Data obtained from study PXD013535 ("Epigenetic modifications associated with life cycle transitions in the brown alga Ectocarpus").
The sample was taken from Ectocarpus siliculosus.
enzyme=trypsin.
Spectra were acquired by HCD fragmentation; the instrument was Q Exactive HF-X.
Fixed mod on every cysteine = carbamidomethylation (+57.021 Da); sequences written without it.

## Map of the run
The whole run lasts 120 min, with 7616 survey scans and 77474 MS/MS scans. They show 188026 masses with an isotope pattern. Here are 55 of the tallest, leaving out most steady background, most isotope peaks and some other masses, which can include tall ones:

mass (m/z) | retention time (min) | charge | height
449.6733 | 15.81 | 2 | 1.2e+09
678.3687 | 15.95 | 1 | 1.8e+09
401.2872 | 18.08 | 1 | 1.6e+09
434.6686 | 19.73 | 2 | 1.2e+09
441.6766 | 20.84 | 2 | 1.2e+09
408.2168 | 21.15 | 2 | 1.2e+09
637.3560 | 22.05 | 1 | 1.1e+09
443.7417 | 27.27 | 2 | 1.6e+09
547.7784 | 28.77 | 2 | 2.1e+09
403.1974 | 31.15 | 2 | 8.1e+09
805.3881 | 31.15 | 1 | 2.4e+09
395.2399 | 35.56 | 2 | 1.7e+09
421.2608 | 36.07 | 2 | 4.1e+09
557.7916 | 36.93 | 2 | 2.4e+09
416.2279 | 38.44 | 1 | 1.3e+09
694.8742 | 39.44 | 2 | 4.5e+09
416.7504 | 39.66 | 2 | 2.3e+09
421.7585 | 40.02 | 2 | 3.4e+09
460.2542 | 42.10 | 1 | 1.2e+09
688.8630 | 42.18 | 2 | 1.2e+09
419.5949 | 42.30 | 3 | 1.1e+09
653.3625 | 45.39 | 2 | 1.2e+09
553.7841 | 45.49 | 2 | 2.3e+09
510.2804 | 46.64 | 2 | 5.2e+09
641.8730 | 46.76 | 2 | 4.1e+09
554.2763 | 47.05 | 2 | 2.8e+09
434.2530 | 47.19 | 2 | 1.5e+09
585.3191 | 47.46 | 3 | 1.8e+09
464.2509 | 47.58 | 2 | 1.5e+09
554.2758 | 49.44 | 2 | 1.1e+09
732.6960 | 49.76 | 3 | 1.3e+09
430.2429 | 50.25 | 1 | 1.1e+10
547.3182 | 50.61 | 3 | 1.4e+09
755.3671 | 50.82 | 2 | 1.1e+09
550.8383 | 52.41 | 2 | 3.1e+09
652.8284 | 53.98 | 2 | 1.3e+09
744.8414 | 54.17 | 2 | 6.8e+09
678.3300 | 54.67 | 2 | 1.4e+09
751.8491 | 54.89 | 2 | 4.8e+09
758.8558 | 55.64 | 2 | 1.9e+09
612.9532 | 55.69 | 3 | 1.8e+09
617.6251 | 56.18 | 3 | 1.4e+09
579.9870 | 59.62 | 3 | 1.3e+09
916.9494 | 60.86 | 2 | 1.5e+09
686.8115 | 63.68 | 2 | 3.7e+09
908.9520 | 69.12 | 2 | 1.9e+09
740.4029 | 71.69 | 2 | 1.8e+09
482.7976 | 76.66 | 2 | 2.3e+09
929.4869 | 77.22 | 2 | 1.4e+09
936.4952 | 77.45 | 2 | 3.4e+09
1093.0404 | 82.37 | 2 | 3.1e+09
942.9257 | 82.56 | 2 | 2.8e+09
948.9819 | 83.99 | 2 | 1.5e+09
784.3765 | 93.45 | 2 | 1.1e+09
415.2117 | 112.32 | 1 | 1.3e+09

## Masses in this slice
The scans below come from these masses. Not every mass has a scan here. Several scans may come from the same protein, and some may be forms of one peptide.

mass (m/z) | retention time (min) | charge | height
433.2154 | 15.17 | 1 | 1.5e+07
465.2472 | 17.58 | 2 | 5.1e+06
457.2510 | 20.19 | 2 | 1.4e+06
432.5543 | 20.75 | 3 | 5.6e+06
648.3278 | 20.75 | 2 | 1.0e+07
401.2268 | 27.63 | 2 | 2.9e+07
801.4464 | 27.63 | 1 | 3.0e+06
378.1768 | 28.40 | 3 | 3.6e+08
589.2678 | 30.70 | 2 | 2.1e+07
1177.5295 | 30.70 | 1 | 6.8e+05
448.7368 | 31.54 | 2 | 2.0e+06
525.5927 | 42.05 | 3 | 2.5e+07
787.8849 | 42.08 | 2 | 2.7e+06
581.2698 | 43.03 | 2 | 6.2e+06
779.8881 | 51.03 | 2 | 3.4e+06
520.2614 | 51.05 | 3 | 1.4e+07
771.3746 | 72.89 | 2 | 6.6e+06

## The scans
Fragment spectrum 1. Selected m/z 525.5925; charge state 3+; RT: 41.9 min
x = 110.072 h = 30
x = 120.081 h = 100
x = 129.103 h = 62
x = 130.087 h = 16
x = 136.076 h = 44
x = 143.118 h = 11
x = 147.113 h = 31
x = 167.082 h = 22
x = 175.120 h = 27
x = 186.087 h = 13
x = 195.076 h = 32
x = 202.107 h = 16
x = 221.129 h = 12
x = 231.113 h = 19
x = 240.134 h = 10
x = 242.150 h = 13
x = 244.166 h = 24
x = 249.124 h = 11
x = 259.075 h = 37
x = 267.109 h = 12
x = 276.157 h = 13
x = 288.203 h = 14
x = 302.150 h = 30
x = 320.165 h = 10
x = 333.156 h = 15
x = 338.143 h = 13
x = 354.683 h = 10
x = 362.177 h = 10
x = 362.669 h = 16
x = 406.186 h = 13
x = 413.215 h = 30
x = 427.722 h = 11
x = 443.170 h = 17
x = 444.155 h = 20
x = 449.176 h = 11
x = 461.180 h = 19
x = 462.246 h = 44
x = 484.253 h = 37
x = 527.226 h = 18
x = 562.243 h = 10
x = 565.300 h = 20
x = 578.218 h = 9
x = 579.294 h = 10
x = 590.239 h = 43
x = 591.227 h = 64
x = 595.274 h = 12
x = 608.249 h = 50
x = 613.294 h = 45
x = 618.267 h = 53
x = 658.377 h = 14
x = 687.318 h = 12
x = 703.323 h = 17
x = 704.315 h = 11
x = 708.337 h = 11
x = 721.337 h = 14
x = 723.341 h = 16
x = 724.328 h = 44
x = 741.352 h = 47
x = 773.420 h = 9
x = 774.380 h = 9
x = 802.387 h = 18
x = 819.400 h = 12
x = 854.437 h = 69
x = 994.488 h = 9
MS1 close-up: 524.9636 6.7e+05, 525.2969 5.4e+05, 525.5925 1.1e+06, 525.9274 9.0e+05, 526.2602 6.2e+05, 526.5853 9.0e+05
Peptide call: QM[Oxidation]ANFILQEAHEK
Confidence: near certain
Other possibilities: none close
From: Uncharacterized protein (Esi_0062_0090, D8LR53)
Peak assignments: 110.072 imm. H, 120.081 imm. F, 129.103 y1-H2O, 130.087 y1-NH3, 147.113 y1, 186.087 int(AN), 242.150 int(LQ), 259.075 b2-NH3, 267.109 int(HE), 276.157 y2, 333.156 int(ANF), 338.143 int(EAH), 362.177 y6-H2O²⁺, 362.669 y6-NH3²⁺, 413.215 y3, 427.722 y7²⁺, 443.170 b4-H2O, 444.155 b4-NH3, 461.180 b4, 484.253 y4, 590.239 b5-H2O, 591.227 b5-NH3, 608.249 b5, 613.294 y5, 703.323 b6-H2O, 721.337 b6, 723.341 y6-H2O, 724.328 y6-NH3, 741.352 y6, 854.437 y7

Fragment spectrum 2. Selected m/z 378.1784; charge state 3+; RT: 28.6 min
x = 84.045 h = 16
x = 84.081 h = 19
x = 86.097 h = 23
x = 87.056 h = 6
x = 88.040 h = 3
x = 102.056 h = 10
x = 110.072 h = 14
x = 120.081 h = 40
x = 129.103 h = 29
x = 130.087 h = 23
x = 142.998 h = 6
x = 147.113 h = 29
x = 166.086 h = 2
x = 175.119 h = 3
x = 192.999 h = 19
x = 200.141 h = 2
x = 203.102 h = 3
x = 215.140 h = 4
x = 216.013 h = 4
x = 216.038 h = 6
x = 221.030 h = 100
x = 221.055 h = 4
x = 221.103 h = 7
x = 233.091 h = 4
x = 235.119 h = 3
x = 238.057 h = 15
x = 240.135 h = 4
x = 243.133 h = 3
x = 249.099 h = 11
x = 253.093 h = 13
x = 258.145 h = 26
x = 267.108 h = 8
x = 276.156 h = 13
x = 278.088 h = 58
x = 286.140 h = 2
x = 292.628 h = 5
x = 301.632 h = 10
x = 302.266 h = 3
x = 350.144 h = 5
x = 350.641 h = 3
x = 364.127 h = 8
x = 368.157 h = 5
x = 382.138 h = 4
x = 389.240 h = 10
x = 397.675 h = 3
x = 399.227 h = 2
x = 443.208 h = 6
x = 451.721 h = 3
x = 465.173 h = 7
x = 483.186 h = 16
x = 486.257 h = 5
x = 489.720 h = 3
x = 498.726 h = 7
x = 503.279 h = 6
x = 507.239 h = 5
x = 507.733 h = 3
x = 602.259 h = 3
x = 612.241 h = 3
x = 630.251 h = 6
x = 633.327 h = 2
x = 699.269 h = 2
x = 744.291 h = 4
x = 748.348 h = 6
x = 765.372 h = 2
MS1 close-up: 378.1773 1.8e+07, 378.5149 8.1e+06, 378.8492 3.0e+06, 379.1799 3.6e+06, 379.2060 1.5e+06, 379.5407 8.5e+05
Peptide call: TEHDFNLEK
Confidence: very likely
Other possibilities: none close
From: Uncharacterized protein (Esi_0062_0090, D8LR53)
Peak assignments: 84.045 imm. E-H2O, 84.081 imm. K-NH3, 86.097 imm. L/I, 87.056 imm. N, 88.040 imm. D, 102.056 imm. E, 110.072 imm. H, 120.081 imm. F, 129.103 y1-H2O, 130.087 y1-NH3, 147.113 y1, 203.102 a2, 233.091 b4-H2O²⁺, 258.145 y2-H2O, 276.156 y2, 350.144 b3-H2O, 364.127 int(EHD-H2O), 368.157 b3, 382.138 int(EHD), 389.240 y3, 443.208 y7-NH3²⁺, 451.721 y7²⁺, 465.173 b4-H2O, 483.186 b4, 486.257 y4-NH3, 503.279 y4, 507.239 y8-H2O²⁺, 507.733 y8-NH3²⁺, 602.259 a5, 612.241 b5-H2O, 630.251 b5, 633.327 y5-NH3, 744.291 b6, 748.348 y6-NH3, 765.372 y6

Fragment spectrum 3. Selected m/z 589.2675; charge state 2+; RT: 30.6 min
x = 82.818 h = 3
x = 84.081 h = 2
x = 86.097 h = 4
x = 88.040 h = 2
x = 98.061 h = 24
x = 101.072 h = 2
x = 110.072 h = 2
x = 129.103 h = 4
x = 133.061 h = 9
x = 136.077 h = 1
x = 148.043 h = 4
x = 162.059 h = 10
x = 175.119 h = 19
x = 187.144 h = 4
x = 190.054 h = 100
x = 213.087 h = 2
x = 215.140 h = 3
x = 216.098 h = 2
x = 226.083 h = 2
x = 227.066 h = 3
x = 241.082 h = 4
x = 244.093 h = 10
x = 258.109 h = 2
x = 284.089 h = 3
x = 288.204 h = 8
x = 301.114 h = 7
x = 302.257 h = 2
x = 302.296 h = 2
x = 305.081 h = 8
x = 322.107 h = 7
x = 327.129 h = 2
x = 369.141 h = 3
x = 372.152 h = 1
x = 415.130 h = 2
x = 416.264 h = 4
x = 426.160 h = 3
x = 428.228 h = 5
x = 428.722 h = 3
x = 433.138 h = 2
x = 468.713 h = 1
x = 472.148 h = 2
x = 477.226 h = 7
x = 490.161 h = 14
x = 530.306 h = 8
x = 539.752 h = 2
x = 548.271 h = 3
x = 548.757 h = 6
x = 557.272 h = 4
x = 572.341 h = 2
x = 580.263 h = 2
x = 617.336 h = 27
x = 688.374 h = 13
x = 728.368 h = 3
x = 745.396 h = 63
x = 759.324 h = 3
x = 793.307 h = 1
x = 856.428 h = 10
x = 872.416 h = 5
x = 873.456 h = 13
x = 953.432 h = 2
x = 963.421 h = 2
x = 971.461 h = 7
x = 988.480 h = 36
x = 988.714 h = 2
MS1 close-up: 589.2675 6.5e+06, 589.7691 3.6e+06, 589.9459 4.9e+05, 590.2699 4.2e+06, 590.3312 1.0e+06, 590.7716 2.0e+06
Peptide call: [Acetyl]-M[Oxidation]DQGASNQIR
Confidence: near certain
Other possibilities: none close
From: Uncharacterized protein (Esi_0062_0090, D8LR53)
Peak assignments: 86.097 imm. L/I, 88.040 imm. D, 101.072 imm. Q, 162.059 a1, 175.119 y1, 190.054 b1, 216.098 int(GAS), 241.082 b2-CH4SO, 244.093 int(DQ), 288.204 y2, 301.114 int(DQG), 305.081 b2, 369.141 b3-CH4SO, 372.152 int(DQGA), 415.130 b3-H2O, 416.264 y3, 426.160 b4-CH4SO, 428.228 y8-H2O²⁺, 428.722 y8-NH3²⁺, 433.138 b3, 472.148 b4-H2O, 490.161 b4, 530.306 y4, 557.272 prec-CH4SO²⁺, 580.263 prec-H2O²⁺, 617.336 y5, 688.374 y6, 728.368 y7-NH3, 745.396 y7, 856.428 y8-NH3, 873.456 y8, 971.461 y9-NH3, 988.480 y9

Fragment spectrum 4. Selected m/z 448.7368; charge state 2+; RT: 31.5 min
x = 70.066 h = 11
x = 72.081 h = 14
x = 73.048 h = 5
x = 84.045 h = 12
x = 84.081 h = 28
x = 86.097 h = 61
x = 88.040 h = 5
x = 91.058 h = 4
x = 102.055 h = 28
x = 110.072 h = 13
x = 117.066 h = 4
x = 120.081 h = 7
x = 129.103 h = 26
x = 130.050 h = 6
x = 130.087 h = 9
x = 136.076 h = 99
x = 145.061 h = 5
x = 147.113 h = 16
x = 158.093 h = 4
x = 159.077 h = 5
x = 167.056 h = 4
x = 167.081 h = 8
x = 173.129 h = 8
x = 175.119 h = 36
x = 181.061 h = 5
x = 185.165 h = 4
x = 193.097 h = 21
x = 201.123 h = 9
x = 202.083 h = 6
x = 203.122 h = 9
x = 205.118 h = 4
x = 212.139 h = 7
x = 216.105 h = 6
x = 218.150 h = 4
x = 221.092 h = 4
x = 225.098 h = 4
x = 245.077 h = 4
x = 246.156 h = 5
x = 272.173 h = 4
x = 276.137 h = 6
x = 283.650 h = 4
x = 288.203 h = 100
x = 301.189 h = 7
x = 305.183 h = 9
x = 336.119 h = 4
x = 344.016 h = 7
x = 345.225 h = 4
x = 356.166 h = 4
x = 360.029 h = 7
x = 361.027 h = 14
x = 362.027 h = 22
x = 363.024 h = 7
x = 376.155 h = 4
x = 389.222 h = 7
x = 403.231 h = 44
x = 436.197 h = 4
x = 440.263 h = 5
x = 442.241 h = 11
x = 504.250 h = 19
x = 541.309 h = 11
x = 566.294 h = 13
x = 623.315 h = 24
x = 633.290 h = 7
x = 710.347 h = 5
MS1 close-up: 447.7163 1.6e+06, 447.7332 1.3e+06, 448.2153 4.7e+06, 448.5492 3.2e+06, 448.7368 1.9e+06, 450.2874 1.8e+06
Peptide call: [Gln->pyro-Glu]-QMIVHSAK
Confidence: near certain
Other possibilities: none close
From: Uncharacterized protein (Esi_0062_0090, D8LR53)
Peak assignments: 72.081 imm. V, 84.045 a1, 84.081 imm. K-NH3, 86.097 imm. L/I, 110.072 imm. H, 129.103 y1-H2O, 130.087 y1-NH3, 147.113 y1, 201.123 y2-NH3, 218.150 y2, 305.183 y3, 356.166 b3, 442.241 y4, 541.309 y5
Apparently also in the isolation window: KM[Oxidation]IDESGYDIR, 3+, precursor 448.21. Ions: 175.119 y1, 276.137 b2, 288.203 y2, 389.222 b3, 403.231 y3, 504.250 b4, 566.294 y4, 623.315 y5, 633.290 b5, 710.347 y6

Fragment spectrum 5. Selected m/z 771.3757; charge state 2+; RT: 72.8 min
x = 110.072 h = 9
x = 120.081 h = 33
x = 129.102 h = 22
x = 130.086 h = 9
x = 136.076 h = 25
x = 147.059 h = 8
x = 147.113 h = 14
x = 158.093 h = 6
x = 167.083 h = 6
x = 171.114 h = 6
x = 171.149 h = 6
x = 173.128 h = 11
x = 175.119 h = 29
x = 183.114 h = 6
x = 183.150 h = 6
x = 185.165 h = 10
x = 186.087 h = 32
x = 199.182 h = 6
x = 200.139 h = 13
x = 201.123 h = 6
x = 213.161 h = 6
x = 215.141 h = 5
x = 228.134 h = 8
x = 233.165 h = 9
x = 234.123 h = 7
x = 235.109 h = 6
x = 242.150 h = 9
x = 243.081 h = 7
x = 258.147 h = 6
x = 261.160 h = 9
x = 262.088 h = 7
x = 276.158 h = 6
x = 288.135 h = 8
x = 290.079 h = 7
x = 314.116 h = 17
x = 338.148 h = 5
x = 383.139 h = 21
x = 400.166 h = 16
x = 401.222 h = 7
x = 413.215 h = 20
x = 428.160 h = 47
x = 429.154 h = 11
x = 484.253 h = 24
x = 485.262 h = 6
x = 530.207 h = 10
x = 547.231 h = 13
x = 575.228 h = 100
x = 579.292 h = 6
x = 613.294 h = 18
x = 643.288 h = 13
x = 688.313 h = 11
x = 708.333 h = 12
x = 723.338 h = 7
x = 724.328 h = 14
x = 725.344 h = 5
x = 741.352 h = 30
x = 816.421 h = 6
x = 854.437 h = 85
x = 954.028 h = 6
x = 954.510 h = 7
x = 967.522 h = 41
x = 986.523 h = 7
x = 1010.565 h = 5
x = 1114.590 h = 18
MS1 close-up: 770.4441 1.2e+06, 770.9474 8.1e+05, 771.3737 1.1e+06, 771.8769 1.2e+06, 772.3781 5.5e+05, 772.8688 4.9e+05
Relative to scan 1, the neutral mass is about 33.02 Da lighter. Recurring here: scan 1's y1, y2, y3, y4, y5, y6 and y7. Moved by the same mass: scan 1's b4 to 428.160, b5 to 575.228, b6 to 688.313.
Peptide call: [Gln->pyro-Glu]-QMANFILQEAHEK
Confidence: near certain
Other possibilities: none close
From: Uncharacterized protein (Esi_0062_0090, D8LR53)
Peak assignments: 110.072 imm. H, 120.081 imm. F, 129.102 y1-H2O, 130.086 y1-NH3, 147.113 y1, 158.093 int(AN-CO), 186.087 int(AN), 233.165 int(FI-CO), 242.150 int(LQ), 243.081 b2, 258.147 y2-H2O, 261.160 int(FI), 276.158 y2, 314.116 b3, 338.148 int(EAH), 400.166 a4, 413.215 y3, 428.160 b4, 484.253 y4, 547.231 a5, 575.228 b5, 613.294 y5, 688.313 b6, 723.338 y6-H2O, 724.328 y6-NH3, 741.352 y6, 854.437 y7, 967.522 y8, 1114.590 y9

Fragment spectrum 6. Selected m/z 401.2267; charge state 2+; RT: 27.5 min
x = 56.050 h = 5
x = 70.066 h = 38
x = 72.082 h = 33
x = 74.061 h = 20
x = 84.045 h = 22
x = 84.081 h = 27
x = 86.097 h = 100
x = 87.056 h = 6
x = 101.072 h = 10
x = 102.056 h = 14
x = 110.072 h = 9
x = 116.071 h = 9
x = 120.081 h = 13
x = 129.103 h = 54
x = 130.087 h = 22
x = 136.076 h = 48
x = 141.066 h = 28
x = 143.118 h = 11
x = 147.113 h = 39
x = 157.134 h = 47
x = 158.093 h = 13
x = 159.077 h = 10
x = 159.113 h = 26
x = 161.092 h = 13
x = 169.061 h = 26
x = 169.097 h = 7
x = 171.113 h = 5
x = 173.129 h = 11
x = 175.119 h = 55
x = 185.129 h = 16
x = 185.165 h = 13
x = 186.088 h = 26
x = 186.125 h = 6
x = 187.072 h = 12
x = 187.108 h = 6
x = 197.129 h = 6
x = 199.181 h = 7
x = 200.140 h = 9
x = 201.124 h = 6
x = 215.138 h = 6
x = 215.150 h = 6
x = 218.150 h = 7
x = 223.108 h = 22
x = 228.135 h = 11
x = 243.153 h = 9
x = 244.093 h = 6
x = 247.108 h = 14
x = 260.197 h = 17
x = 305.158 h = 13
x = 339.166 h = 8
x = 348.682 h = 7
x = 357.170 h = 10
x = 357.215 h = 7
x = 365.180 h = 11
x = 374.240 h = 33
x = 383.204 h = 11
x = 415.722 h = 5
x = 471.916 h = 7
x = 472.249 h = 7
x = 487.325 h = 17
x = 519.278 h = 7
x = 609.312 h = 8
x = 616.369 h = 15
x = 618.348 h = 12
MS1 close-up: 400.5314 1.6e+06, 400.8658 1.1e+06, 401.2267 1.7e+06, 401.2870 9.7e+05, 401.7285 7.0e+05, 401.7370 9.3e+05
Peptide call: ANEINIK
Confidence: very likely
Other possibilities: none close
From: Uncharacterized protein (Esi_0062_0090, D8LR53)
Peak assignments: 84.045 imm. E-H2O, 84.081 imm. K-NH3, 86.097 imm. L/I, 87.056 imm. N, 102.056 imm. E, 129.103 y1-H2O, 130.087 y1-NH3, 147.113 y1, 158.093 a2, 169.061 b2-NH3, 186.088 b2, 260.197 y2, 357.215 y3-NH3, 374.240 y3, 487.325 y4, 616.369 y5

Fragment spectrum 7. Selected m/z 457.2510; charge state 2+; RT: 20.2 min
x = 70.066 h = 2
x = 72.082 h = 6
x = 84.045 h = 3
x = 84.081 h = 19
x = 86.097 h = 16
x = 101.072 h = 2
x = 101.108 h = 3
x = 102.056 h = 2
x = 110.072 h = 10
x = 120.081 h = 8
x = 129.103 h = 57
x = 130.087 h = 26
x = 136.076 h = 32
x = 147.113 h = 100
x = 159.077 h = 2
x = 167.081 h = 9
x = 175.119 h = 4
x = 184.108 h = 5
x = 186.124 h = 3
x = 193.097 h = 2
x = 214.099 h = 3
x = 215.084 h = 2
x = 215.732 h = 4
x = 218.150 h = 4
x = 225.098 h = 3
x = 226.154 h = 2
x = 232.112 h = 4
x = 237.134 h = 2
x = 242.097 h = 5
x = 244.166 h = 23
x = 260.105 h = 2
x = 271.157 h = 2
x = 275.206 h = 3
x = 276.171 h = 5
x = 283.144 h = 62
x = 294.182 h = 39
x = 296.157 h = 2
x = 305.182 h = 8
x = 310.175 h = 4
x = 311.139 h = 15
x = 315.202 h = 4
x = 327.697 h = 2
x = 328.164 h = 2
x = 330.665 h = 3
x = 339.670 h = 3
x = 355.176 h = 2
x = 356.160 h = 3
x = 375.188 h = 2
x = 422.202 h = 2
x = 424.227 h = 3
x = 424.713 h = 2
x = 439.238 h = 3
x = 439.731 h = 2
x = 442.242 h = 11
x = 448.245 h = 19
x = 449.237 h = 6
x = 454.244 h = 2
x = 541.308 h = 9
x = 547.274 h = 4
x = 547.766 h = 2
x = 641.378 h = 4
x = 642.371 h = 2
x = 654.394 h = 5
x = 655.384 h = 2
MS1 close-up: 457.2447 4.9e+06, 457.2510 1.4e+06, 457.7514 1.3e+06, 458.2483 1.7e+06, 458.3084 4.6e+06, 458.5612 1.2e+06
Compared with scan 4, this peptide measures about 17.03 Da heavier. Recurring here: that scan's y1, y2, y3, y4 and y5.
Peptide call: QMIVHSAK
Confidence: near certain
Other possibilities: none close
From: Uncharacterized protein (Esi_0062_0090, D8LR53)
Peak assignments: 72.082 imm. V, 84.045 imm. Q-NH3, 84.081 imm. K-NH3, 86.097 imm. L/I, 101.072 a1, 101.108 imm. K, 110.072 imm. H, 129.103 y1-H2O, 130.087 y1-NH3, 147.113 y1, 159.077 int(SA), 218.150 y2, 225.098 int(HS), 232.112 a2, 237.134 int(VH), 242.097 b2-H2O, 260.105 b2, 271.157 y5²⁺, 296.157 b5-H2O²⁺, 305.182 y3, 327.697 y6²⁺, 339.670 b6-H2O²⁺, 355.176 b3-H2O, 356.160 b3-NH3, 375.188 b7-H2O²⁺, 424.227 y4-H2O, 442.242 y4, 448.245 prec-H2O²⁺, 454.244 b4-H2O, 541.308 y5, 654.394 y6

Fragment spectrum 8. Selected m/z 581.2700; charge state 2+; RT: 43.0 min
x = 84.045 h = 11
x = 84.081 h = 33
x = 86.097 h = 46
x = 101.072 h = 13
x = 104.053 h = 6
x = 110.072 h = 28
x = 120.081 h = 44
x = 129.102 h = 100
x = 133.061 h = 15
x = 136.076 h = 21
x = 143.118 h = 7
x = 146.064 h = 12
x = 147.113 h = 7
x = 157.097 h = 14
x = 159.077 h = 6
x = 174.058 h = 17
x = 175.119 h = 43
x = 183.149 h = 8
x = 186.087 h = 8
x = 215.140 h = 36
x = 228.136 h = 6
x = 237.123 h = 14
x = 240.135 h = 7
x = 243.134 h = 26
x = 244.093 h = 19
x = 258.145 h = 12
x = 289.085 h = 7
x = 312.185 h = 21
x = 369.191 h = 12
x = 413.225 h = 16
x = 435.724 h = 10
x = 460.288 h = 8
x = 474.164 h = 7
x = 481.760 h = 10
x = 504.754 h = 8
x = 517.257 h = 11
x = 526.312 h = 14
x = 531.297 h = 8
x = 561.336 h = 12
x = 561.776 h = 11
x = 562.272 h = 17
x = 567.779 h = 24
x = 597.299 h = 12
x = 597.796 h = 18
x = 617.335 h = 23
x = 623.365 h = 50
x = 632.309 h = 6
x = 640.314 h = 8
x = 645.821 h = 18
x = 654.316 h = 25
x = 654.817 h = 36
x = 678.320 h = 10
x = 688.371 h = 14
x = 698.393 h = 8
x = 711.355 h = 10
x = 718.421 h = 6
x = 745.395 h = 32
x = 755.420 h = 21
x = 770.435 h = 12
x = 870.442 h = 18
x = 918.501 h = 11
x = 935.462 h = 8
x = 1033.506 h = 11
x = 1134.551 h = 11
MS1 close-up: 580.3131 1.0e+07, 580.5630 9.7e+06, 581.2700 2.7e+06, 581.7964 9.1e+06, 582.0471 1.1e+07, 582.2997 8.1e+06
Against scan 3, this peptide measures about 16.00 Da lighter. The peaks in common include that scan's y1, y5, y6 and y7. Shifted by that mass: that scan's b1 to 174.058, b2 to 289.085, b4 to 474.164.
Peptide call: [Acetyl]-MDQGASNQIR
Confidence: near certain
Other possibilities: none close
From: Uncharacterized protein (Esi_0062_0090, D8LR53)
Peak assignments: 84.045 imm. Q-NH3, 86.097 imm. L/I, 101.072 imm. Q, 104.053 imm. M, 146.064 a1, 174.058 b1, 175.119 y1, 289.085 b2, 474.164 b4, 617.335 y5, 688.371 y6, 745.395 y7
Apparently also in the isolation window: KYSQGNVSAVGVTYDGHTALTR, 4+, precursor 581.80. Ions: 460.288 y4, 561.336 y5, 678.320 b6, 698.393 y6, 755.420 y7, 870.442 y8, 935.462 b9, 1033.506 y9, 1134.551 y10

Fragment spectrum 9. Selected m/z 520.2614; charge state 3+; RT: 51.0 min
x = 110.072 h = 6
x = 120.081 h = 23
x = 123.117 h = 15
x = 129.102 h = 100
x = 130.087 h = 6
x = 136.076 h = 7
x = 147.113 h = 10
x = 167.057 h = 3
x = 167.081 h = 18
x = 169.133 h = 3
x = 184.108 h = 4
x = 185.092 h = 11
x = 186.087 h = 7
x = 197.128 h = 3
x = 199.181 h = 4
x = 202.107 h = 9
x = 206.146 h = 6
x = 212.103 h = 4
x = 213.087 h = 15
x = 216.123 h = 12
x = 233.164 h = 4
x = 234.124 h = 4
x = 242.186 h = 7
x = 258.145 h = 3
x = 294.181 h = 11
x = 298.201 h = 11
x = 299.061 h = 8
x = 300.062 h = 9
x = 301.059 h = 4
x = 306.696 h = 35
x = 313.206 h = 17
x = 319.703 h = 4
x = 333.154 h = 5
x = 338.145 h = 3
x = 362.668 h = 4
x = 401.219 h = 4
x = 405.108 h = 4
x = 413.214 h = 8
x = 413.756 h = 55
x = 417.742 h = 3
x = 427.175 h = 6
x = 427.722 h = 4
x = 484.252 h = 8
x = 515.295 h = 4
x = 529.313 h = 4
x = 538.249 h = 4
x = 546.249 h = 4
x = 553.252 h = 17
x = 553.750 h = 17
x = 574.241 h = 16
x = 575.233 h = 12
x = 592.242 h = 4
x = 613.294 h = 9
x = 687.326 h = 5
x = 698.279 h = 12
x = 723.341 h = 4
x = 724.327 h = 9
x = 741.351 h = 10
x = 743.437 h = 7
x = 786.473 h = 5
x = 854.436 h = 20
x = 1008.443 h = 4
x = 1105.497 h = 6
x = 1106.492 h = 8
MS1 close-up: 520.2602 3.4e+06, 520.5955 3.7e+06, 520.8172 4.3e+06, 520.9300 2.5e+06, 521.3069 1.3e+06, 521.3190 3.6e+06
Against scan 1, the neutral mass is about 15.99 Da lighter. The peaks in common include that scan's y1, y3, y4, y5, y6, y7 and y7²⁺.
Peptide call: QMANFILQEAHEK
Confidence: near certain
Other possibilities: none close
From: Uncharacterized protein (Esi_0062_0090, D8LR53)
Peak assignments: 110.072 imm. H, 120.081 imm. F, 129.102 y1-H2O, 130.087 y1-NH3, 147.113 y1, 258.145 y2-H2O, 333.154 int(ANF), 338.145 int(EAH), 362.668 y6-NH3²⁺, 413.214 y3, 427.175 b4-H2O, 427.722 y7²⁺, 484.252 y4, 574.241 b5-H2O, 575.233 b5-NH3, 613.294 y5, 687.326 b6-H2O, 723.341 y6-H2O, 724.327 y6-NH3, 741.351 y6, 854.436 y7

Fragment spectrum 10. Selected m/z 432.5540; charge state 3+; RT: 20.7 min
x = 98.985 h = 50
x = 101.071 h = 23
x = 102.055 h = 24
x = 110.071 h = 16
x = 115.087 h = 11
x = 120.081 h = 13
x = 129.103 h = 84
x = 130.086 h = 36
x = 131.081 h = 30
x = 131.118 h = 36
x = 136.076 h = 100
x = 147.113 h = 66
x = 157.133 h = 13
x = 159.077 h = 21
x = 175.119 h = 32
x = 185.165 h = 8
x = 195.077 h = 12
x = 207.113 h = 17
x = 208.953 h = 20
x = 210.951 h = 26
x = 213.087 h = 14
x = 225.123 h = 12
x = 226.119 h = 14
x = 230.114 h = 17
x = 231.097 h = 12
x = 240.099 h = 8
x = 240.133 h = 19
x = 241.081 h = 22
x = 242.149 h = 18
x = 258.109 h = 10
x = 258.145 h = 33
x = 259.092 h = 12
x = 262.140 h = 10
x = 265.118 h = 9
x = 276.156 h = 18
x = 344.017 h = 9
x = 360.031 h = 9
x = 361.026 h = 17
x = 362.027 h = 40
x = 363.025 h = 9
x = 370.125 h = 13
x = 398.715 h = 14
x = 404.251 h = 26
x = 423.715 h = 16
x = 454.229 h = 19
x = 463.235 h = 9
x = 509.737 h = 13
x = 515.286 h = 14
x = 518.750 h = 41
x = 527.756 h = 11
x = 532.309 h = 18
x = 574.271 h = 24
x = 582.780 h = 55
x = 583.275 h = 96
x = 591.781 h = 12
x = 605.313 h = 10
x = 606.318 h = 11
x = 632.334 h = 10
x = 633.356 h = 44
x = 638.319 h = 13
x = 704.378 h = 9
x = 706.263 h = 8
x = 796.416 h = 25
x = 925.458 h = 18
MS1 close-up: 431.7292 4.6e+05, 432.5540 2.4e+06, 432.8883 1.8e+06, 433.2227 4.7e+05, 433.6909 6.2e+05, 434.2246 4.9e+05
Peptide call: IQEEYTQKEK
Confidence: near certain
Other possibilities: none close
From: Uncharacterized protein (Esi_0062_0090, D8LR53)
Peak assignments: 101.071 imm. Q, 102.055 imm. E, 129.103 y1-H2O, 130.086 y1-NH3, 136.076 imm. Y, 147.113 y1, 225.123 b2-NH3, 230.114 int(TQ), 231.097 int(EE-CO), 240.099 int(QE-H2O), 241.081 int(EE-H2O), 242.149 b2, 258.109 int(QE), 258.145 y2-H2O, 259.092 int(EE), 265.118 int(YT), 276.156 y2, 398.715 y6²⁺, 404.251 y3, 454.229 y7-H2O²⁺, 463.235 y7²⁺, 515.286 y4-NH3, 518.750 y8-H2O²⁺, 527.756 y8²⁺, 532.309 y4, 582.780 y9-H2O²⁺, 583.275 y9-NH3²⁺, 591.781 y9²⁺, 633.356 y5, 796.416 y6, 925.458 y7

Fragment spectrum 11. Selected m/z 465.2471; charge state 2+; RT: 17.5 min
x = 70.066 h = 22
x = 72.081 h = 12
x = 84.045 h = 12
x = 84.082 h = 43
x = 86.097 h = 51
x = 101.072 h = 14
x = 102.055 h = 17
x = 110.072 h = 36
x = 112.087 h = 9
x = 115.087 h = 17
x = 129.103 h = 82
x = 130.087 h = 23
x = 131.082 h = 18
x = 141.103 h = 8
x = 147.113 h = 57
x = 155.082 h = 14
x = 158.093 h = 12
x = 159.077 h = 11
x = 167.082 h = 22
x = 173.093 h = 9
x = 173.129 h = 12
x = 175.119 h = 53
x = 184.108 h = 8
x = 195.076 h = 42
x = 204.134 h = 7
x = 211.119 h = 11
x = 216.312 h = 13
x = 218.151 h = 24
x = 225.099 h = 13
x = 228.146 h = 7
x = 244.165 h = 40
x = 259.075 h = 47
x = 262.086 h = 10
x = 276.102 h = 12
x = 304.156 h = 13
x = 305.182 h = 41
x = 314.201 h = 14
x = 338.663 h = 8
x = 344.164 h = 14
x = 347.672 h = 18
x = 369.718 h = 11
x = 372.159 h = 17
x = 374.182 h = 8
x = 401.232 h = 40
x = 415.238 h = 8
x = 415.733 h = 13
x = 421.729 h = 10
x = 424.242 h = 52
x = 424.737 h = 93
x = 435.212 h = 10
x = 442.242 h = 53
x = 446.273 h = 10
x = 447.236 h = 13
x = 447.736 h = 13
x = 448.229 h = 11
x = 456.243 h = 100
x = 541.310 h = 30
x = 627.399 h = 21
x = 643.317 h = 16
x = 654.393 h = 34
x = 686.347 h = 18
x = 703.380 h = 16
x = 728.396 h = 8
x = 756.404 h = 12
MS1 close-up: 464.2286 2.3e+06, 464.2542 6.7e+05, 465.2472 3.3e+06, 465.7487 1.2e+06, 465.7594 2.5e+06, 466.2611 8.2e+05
Against scan 7, the neutral mass is about 15.99 Da heavier. Shared peaks include that scan's y1, y2, y3, y4, y5 and y6. Shifted by that mass: scan 7's b2 to 276.102.
Peptide call: QM[Oxidation]IVHSAK
Confidence: near certain
Other possibilities: none close
From: Uncharacterized protein (Esi_0062_0090, D8LR53)
Peak assignments: 72.081 imm. V, 84.045 imm. Q-NH3, 84.082 imm. K-NH3, 86.097 imm. L/I, 101.072 a1, 110.072 imm. H, 129.103 y1-H2O, 130.087 y1-NH3, 147.113 y1, 218.151 y2, 259.075 b2-NH3, 276.102 b2, 304.156 b5-H2O²⁺, 305.182 y3, 347.672 b6-H2O²⁺, 372.159 b3-NH3, 442.242 y4, 456.243 prec-H2O²⁺, 541.310 y5, 654.393 y6

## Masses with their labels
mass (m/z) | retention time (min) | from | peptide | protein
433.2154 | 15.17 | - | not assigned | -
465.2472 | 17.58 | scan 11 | QM[Oxidation]IVHSAK | Uncharacterized protein (D8LR53)
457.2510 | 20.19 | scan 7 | QMIVHSAK | Uncharacterized protein (D8LR53)
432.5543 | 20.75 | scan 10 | IQEEYTQKEK | Uncharacterized protein (D8LR53)
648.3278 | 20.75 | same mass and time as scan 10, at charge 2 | IQEEYTQKEK | Uncharacterized protein (D8LR53)
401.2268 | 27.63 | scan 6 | ANEINIK | Uncharacterized protein (D8LR53)
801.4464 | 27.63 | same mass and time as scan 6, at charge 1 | ANEINIK | Uncharacterized protein (D8LR53)
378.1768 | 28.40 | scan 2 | TEHDFNLEK | Uncharacterized protein (D8LR53)
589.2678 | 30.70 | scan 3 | [Acetyl]-M[Oxidation]DQGASNQIR | Uncharacterized protein (D8LR53)
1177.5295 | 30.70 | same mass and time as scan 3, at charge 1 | [Acetyl]-M[Oxidation]DQGASNQIR | Uncharacterized protein (D8LR53)
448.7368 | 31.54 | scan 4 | [Gln->pyro-Glu]-QMIVHSAK | Uncharacterized protein (D8LR53)
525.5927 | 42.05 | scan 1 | QM[Oxidation]ANFILQEAHEK | Uncharacterized protein (D8LR53)
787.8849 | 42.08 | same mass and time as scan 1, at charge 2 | QM[Oxidation]ANFILQEAHEK | Uncharacterized protein (D8LR53)
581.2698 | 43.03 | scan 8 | [Acetyl]-MDQGASNQIR | Uncharacterized protein (D8LR53)
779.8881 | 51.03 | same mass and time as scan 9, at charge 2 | QMANFILQEAHEK | Uncharacterized protein (D8LR53)
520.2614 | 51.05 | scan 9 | QMANFILQEAHEK | Uncharacterized protein (D8LR53)
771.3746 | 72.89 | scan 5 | [Gln->pyro-Glu]-QMANFILQEAHEK | Uncharacterized protein (D8LR53)

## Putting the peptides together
- Scans 1, 2, 3, 4, 5, 6, 7, 8, 9, 10 and 11: 6 peptides of Uncharacterized protein (Esi_0062_0090, D8LR53). These scans cover residues 1-47 and 50-59 of its 223 residues.